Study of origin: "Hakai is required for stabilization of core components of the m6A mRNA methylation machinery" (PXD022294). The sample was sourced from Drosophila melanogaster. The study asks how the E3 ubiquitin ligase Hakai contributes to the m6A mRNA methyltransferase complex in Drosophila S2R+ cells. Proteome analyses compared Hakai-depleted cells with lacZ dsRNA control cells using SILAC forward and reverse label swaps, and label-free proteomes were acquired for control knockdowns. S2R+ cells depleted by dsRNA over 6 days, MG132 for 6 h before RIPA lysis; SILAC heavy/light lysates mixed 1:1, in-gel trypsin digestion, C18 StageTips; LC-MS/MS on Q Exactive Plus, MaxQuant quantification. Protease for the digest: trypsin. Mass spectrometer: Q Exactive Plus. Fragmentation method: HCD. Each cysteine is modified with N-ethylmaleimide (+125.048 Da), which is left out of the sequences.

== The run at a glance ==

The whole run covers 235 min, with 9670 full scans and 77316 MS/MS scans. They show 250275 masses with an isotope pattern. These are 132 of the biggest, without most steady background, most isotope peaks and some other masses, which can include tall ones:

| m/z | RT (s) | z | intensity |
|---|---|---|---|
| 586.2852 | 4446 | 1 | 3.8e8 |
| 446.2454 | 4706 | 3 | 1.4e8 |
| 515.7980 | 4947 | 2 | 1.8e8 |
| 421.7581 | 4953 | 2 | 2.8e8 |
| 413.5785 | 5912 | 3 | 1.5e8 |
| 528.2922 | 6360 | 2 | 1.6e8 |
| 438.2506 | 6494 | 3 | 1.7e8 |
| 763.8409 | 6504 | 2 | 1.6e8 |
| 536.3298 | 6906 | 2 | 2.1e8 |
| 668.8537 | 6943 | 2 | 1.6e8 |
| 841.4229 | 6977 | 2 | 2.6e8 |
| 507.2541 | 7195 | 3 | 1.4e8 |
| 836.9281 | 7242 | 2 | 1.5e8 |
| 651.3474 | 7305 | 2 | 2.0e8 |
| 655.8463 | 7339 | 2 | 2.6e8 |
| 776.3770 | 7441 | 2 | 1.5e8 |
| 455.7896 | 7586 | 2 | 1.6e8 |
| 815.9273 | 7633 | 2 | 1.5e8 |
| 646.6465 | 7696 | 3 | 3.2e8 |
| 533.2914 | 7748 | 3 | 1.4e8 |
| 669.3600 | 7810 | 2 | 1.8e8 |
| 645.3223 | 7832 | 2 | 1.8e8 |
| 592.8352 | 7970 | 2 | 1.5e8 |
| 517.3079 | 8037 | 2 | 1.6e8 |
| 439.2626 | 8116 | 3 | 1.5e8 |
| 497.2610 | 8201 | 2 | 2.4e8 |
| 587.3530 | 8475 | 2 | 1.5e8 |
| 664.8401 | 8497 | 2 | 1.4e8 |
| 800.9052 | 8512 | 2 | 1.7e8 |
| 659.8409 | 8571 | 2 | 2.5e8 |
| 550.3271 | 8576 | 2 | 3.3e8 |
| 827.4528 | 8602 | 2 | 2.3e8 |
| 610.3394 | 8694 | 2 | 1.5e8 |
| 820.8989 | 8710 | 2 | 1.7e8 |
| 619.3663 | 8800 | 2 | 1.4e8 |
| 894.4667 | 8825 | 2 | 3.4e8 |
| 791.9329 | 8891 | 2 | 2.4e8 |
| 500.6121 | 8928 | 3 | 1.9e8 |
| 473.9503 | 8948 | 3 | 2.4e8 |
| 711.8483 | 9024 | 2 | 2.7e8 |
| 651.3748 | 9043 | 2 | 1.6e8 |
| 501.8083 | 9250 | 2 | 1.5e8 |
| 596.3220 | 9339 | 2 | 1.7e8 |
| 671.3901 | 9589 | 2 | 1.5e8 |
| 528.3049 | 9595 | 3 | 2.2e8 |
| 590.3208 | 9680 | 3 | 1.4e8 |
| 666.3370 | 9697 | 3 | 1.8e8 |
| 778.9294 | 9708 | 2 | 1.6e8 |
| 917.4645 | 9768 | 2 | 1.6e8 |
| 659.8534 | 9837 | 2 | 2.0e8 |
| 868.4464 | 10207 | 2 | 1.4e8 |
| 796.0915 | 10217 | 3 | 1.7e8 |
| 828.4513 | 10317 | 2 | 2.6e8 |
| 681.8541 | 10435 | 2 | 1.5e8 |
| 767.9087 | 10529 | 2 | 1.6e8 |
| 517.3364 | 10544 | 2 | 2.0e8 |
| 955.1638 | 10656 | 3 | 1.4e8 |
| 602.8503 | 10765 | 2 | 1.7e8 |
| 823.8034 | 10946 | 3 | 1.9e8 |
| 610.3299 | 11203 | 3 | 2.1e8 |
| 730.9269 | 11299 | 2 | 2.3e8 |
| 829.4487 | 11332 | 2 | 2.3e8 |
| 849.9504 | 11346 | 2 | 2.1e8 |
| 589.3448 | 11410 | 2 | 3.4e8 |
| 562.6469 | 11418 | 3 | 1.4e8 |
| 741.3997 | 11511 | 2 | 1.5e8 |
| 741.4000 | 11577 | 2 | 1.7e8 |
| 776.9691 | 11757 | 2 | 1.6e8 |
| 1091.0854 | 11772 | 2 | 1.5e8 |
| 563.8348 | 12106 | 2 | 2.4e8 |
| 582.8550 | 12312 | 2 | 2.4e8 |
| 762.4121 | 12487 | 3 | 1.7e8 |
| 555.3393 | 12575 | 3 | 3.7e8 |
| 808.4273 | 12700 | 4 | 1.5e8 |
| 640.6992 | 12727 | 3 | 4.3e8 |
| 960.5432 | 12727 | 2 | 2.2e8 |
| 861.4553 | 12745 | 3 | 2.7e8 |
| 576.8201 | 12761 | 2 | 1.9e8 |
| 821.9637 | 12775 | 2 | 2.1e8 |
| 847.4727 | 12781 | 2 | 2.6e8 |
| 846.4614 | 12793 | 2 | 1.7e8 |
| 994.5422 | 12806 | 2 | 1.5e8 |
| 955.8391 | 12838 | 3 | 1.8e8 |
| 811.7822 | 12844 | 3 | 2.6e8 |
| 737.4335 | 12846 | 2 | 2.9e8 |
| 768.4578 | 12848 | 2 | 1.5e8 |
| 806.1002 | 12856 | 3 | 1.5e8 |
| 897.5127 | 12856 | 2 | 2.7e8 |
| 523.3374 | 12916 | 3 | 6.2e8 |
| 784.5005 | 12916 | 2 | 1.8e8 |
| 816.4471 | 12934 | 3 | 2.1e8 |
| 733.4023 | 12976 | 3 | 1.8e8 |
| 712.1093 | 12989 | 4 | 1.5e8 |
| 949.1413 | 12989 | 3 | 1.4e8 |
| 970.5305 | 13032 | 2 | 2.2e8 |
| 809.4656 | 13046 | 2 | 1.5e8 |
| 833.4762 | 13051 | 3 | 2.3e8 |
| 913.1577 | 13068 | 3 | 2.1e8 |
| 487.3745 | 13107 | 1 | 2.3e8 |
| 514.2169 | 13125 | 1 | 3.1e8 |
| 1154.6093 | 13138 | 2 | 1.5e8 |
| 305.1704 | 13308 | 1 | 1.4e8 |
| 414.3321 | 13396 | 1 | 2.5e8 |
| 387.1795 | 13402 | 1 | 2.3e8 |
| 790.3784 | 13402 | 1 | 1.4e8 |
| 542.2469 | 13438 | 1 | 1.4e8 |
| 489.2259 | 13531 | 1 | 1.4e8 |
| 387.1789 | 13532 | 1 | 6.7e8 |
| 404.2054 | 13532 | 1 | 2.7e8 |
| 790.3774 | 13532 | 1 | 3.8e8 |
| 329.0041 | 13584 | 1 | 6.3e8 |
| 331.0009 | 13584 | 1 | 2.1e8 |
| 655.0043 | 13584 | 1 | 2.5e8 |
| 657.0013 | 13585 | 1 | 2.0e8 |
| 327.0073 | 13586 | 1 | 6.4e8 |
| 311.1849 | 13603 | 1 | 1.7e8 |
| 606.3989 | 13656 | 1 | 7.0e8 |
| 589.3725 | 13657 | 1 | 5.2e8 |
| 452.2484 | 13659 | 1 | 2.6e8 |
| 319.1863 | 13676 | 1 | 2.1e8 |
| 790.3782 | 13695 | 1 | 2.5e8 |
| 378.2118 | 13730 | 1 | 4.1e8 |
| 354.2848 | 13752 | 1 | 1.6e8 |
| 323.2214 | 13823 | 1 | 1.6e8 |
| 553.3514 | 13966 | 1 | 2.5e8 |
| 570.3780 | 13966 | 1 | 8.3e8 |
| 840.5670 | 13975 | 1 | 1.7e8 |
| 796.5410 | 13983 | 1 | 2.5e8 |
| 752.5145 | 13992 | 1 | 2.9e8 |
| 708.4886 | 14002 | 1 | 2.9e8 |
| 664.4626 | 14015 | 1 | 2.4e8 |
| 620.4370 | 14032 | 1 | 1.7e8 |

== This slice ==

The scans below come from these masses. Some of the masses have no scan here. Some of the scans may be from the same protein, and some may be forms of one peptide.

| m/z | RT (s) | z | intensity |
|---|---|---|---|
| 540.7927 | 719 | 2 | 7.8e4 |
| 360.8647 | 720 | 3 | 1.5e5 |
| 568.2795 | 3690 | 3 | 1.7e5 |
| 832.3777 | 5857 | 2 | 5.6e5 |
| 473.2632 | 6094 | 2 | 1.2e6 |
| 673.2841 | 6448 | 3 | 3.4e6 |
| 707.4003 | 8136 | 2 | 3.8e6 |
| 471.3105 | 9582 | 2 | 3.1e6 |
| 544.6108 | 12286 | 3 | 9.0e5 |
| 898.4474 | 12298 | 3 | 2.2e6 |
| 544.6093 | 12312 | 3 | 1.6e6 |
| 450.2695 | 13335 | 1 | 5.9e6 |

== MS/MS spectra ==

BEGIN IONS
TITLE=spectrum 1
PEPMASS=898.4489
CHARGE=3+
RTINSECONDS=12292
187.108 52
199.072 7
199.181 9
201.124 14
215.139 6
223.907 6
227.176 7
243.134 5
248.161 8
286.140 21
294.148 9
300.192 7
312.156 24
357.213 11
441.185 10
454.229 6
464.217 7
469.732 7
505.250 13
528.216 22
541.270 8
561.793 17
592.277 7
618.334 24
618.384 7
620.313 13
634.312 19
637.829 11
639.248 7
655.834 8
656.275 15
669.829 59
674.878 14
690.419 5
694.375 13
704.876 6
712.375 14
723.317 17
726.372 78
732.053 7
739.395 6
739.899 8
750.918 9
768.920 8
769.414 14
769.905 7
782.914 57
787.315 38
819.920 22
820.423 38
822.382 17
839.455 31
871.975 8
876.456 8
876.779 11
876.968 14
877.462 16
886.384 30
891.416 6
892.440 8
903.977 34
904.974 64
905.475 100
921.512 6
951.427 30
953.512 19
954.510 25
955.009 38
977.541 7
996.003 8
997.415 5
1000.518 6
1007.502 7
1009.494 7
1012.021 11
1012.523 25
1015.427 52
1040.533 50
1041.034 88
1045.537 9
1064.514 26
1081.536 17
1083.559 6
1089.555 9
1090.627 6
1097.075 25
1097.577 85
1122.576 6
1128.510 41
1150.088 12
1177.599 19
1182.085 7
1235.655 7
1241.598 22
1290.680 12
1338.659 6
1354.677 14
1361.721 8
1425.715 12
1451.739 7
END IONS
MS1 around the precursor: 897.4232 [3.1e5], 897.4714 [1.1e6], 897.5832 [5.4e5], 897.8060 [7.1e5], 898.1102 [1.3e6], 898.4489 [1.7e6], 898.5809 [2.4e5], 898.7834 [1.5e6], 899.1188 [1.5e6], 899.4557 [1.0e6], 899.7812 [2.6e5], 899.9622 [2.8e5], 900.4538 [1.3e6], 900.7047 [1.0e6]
Peptide: not identified

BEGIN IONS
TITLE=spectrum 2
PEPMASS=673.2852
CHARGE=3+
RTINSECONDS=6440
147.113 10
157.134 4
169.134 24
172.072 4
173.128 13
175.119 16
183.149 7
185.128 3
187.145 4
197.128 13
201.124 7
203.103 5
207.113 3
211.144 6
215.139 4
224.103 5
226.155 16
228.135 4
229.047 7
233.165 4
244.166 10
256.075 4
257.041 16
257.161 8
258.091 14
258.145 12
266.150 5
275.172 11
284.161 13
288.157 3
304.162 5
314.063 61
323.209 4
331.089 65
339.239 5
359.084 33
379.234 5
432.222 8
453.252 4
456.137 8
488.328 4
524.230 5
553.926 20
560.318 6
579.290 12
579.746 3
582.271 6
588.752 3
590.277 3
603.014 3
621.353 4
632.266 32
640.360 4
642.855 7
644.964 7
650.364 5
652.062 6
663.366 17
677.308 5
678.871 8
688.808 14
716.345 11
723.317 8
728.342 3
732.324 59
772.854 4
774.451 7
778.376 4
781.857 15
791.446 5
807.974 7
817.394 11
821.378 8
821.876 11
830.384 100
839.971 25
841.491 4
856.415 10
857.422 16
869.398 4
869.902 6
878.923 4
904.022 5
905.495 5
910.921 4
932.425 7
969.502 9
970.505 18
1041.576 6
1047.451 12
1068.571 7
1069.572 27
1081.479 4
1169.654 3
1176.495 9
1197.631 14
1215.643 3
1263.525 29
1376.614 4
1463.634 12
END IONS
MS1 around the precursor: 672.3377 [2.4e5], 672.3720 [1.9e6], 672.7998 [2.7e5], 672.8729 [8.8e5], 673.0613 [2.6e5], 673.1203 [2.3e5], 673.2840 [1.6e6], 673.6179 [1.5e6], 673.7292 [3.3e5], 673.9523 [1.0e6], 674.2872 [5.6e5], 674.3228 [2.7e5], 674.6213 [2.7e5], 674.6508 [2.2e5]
Peptide: unknown

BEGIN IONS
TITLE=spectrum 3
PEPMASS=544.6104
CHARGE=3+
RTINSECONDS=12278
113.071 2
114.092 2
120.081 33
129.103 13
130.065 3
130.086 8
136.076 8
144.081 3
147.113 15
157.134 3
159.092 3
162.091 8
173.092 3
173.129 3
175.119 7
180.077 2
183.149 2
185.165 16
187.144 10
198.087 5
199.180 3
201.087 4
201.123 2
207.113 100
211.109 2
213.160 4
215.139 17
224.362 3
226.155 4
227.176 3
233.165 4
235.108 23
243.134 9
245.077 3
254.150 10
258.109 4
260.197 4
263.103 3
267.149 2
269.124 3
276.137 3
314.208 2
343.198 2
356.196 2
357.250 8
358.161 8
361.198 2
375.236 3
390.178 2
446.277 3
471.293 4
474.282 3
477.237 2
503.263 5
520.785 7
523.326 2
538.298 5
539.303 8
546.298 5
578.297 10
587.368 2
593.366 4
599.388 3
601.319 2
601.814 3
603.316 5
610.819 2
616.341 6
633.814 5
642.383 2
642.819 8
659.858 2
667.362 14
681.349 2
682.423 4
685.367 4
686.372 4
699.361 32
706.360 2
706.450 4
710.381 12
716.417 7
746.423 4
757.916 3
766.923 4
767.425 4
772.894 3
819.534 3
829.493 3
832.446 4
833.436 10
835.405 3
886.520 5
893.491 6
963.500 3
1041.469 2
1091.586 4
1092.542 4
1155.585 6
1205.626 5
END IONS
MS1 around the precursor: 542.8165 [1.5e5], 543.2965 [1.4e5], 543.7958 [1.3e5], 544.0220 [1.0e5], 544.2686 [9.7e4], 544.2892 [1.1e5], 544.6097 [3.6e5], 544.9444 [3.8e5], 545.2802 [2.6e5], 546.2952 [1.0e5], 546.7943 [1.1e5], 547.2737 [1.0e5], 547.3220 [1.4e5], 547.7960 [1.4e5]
Peptide: SFLEDFFM(ox)KNPLK
Est. probability: 99%
Peaks accounted for: 207.113 (a2) | 120.081 (imm(F)) | 699.361 (y11++) | 235.108 (b2) | 215.139 (internal LE-CO) | 147.113 (y1) | 667.362 (y11-CH4SO++) | 129.103 (y1-H2O) | 578.297 (y9++) | 243.134 (internal LE) | 642.819 (y10++) | 130.086 (y1-NH3) | 357.250 (y3) | 358.161 (internal LED) | 520.785 (y8++) | 1155.585 (y9) | 893.491 (y7) | 633.814 (y10-H2O++) | 546.298 (y9-CH4SO++) | 746.423 (y6) | 471.293 (y4) | 1091.586 (y9-CH4SO) | 682.423 (y6-CH4SO) | 260.197 (y2) | 599.388 (y5) | 772.894 (y12++) | 829.493 (y7-CH4SO) | 245.077 (internal ED) | 276.137 (internal M(ox)K) | 263.103 (internal DF) | 610.819 (y10-CH4SO++) | 477.237 (b4) | 390.178 (internal M(ox)KN)

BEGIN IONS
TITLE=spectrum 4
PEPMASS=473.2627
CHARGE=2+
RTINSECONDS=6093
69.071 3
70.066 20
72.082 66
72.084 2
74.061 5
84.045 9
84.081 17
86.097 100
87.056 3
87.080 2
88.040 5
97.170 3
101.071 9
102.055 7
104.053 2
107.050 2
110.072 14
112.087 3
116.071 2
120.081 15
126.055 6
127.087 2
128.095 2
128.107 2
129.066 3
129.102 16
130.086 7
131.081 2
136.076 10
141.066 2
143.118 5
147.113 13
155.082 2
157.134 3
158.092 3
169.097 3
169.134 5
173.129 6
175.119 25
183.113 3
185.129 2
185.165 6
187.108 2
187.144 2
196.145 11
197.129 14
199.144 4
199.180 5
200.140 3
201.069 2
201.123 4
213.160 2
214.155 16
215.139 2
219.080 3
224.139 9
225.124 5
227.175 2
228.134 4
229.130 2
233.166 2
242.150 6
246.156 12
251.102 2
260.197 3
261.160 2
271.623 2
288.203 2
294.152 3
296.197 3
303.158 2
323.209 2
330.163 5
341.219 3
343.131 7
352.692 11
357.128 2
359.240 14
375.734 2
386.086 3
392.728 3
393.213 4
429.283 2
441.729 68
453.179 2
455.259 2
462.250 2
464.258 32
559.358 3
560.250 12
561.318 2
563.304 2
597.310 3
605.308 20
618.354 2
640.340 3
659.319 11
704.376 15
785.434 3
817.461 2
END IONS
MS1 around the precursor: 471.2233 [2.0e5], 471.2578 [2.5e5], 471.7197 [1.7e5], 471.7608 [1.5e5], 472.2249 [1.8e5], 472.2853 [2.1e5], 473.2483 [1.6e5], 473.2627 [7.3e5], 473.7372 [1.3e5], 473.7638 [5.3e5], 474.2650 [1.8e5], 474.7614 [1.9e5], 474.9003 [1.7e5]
Peptide: no reliable match

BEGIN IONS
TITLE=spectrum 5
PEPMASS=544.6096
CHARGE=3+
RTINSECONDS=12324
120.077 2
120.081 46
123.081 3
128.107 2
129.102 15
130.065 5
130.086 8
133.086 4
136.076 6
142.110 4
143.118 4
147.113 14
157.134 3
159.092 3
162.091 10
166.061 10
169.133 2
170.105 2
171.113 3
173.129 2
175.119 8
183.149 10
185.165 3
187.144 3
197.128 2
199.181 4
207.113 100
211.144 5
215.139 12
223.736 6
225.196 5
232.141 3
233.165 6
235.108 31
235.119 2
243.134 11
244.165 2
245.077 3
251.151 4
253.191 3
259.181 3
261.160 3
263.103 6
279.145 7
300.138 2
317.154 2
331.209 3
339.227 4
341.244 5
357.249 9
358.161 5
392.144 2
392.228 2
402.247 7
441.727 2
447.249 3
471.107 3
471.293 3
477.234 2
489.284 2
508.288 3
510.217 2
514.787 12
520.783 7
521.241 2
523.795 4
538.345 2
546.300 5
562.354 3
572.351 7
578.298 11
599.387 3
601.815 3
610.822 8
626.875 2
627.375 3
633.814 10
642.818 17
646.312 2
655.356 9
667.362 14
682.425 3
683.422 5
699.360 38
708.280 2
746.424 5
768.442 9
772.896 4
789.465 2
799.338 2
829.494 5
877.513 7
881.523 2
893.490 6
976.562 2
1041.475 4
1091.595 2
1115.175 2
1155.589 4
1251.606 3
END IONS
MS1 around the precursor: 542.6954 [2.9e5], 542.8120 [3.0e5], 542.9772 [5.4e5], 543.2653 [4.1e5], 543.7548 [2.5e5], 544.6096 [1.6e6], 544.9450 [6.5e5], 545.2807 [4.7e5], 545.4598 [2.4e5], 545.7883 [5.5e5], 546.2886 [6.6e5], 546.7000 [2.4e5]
Same precursor as scan 3. Shared peaks include scan 3's y6, y7, y8++, y9, y9++, y10++, y11++ and y12++.
Peptide: SFLEDFFM(ox)KNPLK
Est. probability: 99%
Peaks accounted for: 207.113 (a2) | 120.081 (imm(F)) | 699.360 (y11++) | 235.108 (b2) | 642.818 (y10++) | 129.102 (y1-H2O) | 147.113 (y1) | 667.362 (y11-CH4SO++) | 215.139 (internal LE-CO) | 243.134 (internal LE) | 578.298 (y9++) | 183.149 (internal PL-CO) | 633.814 (y10-H2O++) | 357.249 (y3) | 130.086 (y1-NH3) | 610.822 (y10-CH4SO++) | 520.783 (y8++) | 233.165 (internal FL-CO) | 893.490 (y7) | 263.103 (internal DF) | 358.161 (internal LED) | 546.300 (y9-CH4SO++) | 746.424 (y6) | 211.144 (internal PL) | 829.494 (y7-CH4SO) | 772.896 (y12++) | 1155.589 (y9) | 682.425 (y6-CH4SO) | 471.293 (y4) | 599.387 (y5) | 261.160 (internal FL) | 245.077 (internal ED) | 447.249 (y7++) | 1091.595 (y9-CH4SO) | 976.562 (y8-CH4SO) | 477.234 (b4) | 392.144 (internal EDF)

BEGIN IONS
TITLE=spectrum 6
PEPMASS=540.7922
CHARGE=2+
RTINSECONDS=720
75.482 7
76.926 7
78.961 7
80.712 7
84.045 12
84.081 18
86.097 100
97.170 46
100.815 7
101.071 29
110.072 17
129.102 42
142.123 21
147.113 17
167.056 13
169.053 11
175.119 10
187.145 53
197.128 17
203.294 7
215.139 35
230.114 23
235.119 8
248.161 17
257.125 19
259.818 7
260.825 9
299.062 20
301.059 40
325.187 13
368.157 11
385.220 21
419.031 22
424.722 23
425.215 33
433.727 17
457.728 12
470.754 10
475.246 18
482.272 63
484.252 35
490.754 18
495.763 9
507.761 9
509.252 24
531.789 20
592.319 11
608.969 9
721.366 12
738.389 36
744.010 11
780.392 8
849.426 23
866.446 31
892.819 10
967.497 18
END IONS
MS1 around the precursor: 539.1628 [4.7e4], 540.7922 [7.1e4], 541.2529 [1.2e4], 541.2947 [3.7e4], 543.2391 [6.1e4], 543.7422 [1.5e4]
Peptide: ITQQQPHTK
Est. probability: 99%
Peaks accounted for: 86.097 (imm(L/I)) | 482.272 (y4) | 187.145 (a2) | 129.102 (y1-H2O) | 738.389 (y6) | 215.139 (b2) | 484.252 (y8++) | 425.215 (y7-NH3++) | 866.446 (y7) | 101.071 (imm(Q)) | 230.114 (internal TQ) | 424.722 (y7-H2O++) | 849.426 (y7-NH3) | 385.220 (y3) | 531.789 (precursor-H2O++) | 257.125 (internal QQ) | 967.497 (y8) | 475.246 (y8-H2O++) | 84.081 (imm(K-NH3)) | 433.727 (y7++) | 110.072 (imm(H)) | 197.128 (b2-H2O) | 248.161 (y2) | 147.113 (y1) | 325.187 (b3-H2O) | 84.045 (imm(Q-NH3)) | 721.366 (y6-NH3) | 592.319 (y5-H2O) | 235.119 (internal PH)

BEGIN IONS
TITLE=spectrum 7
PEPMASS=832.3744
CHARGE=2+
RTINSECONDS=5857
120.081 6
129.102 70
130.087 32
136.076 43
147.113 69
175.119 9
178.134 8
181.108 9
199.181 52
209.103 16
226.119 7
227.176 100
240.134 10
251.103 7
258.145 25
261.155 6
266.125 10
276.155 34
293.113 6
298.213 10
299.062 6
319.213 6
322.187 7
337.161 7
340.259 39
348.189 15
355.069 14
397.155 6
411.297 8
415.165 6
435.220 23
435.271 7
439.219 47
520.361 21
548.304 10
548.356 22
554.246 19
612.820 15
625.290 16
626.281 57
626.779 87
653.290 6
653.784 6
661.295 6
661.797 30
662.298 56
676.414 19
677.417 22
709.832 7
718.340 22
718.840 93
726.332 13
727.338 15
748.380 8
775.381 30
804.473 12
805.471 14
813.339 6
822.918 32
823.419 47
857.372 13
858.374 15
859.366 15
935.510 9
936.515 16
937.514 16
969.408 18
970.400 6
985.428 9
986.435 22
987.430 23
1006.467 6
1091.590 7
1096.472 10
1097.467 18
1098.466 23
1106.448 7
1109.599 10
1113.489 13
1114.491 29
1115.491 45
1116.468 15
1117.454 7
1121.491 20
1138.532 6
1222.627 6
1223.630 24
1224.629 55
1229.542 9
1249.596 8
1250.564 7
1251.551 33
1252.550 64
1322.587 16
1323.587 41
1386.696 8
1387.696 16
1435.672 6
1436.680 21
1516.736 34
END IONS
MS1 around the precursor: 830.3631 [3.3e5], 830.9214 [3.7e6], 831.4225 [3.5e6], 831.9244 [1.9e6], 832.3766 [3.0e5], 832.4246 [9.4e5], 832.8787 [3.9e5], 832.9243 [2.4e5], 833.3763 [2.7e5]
Peptide: CSVKDEEAEISSNK
Est. probability: 99%
Peaks accounted for: 129.102 (y1-H2O) | 147.113 (y1) | 439.219 (y8++) | 130.087 (y1-NH3) | 435.220 (y4) | 718.340 (y13++) | 1121.491 (y10) | 969.408 (b8-H2O) | 625.290 (y11++) | 348.189 (y3) | 1116.468 (b9) | 548.304 (y5) | 1229.542 (b10) | 748.380 (y7) | 1249.596 (y11) | 709.832 (y13-NH3++) | 1435.672 (y13) | 397.155 (b3-H2O) | 415.165 (b3) | 261.155 (y2) | 970.400 (b8-NH3) | 1006.467 (y9)
Probable second peptide in the scan: LLLAHQQMTADYEK, 2+, precursor 830.92. Ions: 227.176 (b2) | 276.155 (y2) | 340.259 (b3) | 411.297 (b4) | 548.356 (b5) | 554.246 (y4) | 676.414 (b6) | 726.332 (y6) | 804.473 (b7) | 857.372 (y7) | 935.510 (b8) | 985.428 (y8) | 1113.489 (y9) | 1222.627 (b11)

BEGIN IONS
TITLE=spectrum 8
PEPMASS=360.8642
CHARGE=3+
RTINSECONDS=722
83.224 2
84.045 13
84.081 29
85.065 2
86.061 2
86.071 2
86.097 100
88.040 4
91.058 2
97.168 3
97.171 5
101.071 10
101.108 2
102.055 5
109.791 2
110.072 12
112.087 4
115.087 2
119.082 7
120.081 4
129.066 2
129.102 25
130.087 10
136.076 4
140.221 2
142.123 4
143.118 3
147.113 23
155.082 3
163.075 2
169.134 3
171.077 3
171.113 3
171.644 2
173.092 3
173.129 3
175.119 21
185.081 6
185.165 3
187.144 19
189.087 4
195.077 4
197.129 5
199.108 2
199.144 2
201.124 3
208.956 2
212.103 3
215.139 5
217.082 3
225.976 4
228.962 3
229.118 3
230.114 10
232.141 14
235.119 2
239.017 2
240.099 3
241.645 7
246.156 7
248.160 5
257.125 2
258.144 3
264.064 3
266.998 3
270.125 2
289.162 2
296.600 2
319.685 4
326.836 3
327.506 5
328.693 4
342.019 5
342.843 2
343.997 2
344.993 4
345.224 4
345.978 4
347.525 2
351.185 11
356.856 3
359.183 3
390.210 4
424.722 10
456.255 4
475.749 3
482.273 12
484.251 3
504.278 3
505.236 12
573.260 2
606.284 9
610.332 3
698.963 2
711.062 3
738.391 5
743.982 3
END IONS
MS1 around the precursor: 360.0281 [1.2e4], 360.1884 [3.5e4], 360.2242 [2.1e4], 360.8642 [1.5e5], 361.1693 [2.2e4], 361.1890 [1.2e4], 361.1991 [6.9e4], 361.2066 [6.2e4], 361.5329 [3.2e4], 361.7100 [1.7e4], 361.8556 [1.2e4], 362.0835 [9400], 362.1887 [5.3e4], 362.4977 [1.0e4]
Same neutral mass as scan 6, in a different charge state and at about the same time. The peaks in common include scan 6's b2, y1, y2, y4, y6 and y8++.
Peptide: ITQQQPHTK
Est. probability: 99%
Peaks accounted for: 86.097 (imm(L/I)) | 84.081 (imm(K-NH3)) | 129.102 (y1-H2O) | 147.113 (y1) | 187.144 (a2) | 84.045 (imm(Q-NH3)) | 110.072 (imm(H)) | 482.273 (y4) | 424.722 (y7-H2O++) | 101.071 (imm(Q)) | 130.087 (y1-NH3) | 738.391 (y6) | 215.139 (b2) | 197.129 (b2-H2O) | 248.160 (y2) | 484.251 (y8++) | 610.332 (y5) | 101.108 (imm(K))

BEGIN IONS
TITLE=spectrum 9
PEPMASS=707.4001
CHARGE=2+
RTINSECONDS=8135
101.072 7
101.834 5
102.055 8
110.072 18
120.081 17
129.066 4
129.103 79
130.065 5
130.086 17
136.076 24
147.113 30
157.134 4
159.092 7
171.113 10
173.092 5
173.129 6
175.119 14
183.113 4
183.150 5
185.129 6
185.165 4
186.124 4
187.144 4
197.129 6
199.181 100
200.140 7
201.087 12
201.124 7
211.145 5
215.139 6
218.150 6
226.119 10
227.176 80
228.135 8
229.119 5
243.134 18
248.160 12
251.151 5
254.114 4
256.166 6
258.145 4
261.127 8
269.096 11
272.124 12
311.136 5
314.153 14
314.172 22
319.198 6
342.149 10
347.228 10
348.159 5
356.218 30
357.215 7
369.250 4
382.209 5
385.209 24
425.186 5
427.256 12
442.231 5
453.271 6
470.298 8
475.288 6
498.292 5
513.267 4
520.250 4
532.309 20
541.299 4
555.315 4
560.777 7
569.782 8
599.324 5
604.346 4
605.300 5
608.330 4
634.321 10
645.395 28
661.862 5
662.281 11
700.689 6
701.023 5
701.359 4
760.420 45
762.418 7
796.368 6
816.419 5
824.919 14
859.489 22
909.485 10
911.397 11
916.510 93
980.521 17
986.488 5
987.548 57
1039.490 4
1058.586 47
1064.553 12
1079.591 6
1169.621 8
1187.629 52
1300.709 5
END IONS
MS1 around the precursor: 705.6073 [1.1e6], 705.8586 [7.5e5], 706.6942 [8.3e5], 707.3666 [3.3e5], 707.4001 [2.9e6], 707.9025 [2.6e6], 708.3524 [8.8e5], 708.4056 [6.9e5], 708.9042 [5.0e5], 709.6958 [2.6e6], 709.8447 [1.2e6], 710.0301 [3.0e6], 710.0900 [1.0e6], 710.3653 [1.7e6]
Peptide: ILEAAGVDLGQVTK
Est. probability: 99%
Peaks accounted for: 199.181 (a2) | 916.510 (y9) | 227.176 (b2) | 129.103 (y1-H2O) | 987.548 (y10) | 1187.629 (y12) | 1058.586 (y11) | 760.420 (y7) | 356.218 (b3) | 147.113 (y1) | 645.395 (y6) | 385.209 (internal LEAA) | 314.172 (internal LEA) | 859.489 (y8) | 532.309 (y5) | 243.134 (internal LE) | 130.086 (y1-NH3) | 272.124 (internal EAA) | 427.256 (b4) | 201.087 (internal EA) | 248.160 (y2) | 347.228 (y3) | 171.113 (internal LG) | 102.055 (imm(E)) | 228.135 (internal QV) | 470.298 (a5) | 1169.621 (y12-H2O) | 101.072 (imm(Q)) | 200.140 (internal QV-CO) | 201.124 (internal VT) | 215.139 (internal LE-CO) | 475.288 (y4) | 173.129 (internal VT-CO) | 173.092 (internal EA-CO) | 229.119 (internal DL) | 498.292 (b5) | 1300.709 (y13) | 254.114 (internal EAA-H2O) | 555.315 (b6) | 183.113 (internal VT-H2O) | 129.066 (internal AG)

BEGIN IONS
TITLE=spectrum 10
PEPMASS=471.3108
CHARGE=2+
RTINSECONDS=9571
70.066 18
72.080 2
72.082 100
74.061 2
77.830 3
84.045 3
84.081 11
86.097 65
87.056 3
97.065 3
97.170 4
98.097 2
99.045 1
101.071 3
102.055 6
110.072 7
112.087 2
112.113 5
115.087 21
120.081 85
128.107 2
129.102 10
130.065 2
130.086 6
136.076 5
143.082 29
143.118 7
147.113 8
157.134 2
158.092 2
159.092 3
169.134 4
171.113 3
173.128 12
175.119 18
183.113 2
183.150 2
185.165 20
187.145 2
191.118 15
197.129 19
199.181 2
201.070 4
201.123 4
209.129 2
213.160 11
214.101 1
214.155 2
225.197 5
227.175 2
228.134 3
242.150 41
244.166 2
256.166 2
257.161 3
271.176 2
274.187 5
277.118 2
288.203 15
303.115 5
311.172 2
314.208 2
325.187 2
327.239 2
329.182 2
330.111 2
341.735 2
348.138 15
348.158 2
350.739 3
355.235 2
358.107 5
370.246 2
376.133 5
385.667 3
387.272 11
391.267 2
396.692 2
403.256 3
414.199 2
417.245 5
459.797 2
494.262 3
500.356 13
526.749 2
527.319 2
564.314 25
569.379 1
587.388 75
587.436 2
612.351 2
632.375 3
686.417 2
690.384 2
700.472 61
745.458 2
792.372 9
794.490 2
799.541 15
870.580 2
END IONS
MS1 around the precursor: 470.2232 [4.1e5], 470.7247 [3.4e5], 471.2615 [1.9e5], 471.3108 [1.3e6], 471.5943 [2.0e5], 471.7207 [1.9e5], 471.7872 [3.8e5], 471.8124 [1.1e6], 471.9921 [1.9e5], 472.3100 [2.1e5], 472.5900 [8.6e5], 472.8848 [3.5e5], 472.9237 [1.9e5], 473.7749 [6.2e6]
Peptide: AAVLSLLVR
Est. probability: 99%
Peaks accounted for: 72.082 (imm(V)) | 587.388 (y5) | 86.097 (imm(L/I)) | 700.472 (y6) | 242.150 (b3) | 143.082 (b2) | 115.087 (a2) | 185.165 (internal VL-CO) | 175.119 (y1) | 799.541 (y7) | 500.356 (y4) | 173.128 (internal LS-CO) | 213.160 (internal VL) | 387.272 (y3) | 143.118 (internal AV-CO) | 274.187 (y2) | 201.123 (internal LS) | 171.113 (internal AV) | 350.739 (y6++) | 257.161 (y2-NH3) | 158.092 (y1-NH3) | 112.087 (imm(R-NH3)) | 355.235 (b4) | 870.580 (y8) | 314.208 (internal LSL) | 391.267 (y7-H2O++) | 327.239 (a4) | 227.175 (internal LL) | 199.181 (internal LL-CO) | 183.113 (internal LS-H2O) | 370.246 (y3-NH3) | 341.735 (y6-H2O++) | 214.155 (a3) | 569.379 (y5-H2O)

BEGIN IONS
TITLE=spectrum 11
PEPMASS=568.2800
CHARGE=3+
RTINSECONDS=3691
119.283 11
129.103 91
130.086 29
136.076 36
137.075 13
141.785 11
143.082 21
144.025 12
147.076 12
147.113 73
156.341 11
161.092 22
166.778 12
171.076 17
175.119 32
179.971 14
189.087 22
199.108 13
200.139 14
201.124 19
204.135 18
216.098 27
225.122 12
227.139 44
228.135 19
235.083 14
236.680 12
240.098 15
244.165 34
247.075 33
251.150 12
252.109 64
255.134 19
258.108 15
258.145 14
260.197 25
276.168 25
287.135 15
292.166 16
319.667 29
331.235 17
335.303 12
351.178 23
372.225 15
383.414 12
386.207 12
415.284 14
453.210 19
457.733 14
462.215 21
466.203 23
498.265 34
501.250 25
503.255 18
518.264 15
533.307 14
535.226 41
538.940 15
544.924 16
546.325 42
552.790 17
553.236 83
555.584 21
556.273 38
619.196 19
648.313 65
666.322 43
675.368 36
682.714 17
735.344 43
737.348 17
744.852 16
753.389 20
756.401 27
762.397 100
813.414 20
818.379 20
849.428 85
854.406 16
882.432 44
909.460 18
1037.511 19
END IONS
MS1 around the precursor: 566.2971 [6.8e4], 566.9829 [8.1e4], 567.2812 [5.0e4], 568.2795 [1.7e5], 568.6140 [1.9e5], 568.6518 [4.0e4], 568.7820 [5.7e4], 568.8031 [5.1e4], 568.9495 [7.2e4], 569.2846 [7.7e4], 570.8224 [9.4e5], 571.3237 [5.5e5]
Peptide: NHVDSISTSSESQAIK
Est. probability: 99%
Peaks accounted for: 762.397 (y7) | 129.103 (y1-H2O) | 849.428 (y8) | 553.236 (b5) | 147.113 (y1) | 648.313 (b6-H2O) | 252.109 (b2) | 666.322 (b6) | 735.344 (b7-H2O) | 546.325 (y5) | 535.226 (b5-H2O) | 675.368 (y6) | 130.086 (y1-NH3) | 216.098 (internal SQ) | 260.197 (y2) | 351.178 (b3) | 466.203 (b4) | 189.087 (internal ST) | 161.092 (internal ST-CO) | 462.215 (b9-H2O++) | 1037.511 (y10) | 201.124 (internal SI) | 171.076 (internal ST-H2O) | 331.235 (y3) | 854.406 (b8) | 287.135 (internal SQA) | 235.083 (b2-NH3)

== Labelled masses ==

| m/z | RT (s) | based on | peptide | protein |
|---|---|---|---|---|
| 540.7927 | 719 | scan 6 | ITQQQPHTK | lgs |
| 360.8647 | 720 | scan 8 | ITQQQPHTK | lgs |
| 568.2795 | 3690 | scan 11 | NHVDSISTSSESQAIK | lgs |
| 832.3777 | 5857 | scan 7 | CSVKDEEAEISSNK | lgs |
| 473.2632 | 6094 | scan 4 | no label | - |
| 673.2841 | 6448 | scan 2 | no label | - |
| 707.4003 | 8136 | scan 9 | ILEAAGVDLGQVTK | lgs |
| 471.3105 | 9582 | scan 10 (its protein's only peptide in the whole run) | AAVLSLLVR | dsd-RA (rests on one peptide) |
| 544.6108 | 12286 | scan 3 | SFLEDFFM(ox)KNPLK | lgs |
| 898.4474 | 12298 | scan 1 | no label | - |
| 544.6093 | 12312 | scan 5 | SFLEDFFM(ox)KNPLK | lgs |
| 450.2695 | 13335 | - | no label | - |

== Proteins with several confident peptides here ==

- Scans 3, 5, 6, 7, 8, 9 and 11: 5 peptides of Protein BCL9 homolog (lgs, Q961D9). These scans cover residues 150-163, 358-370, 401-409 and 468-497 of its 1469 residues.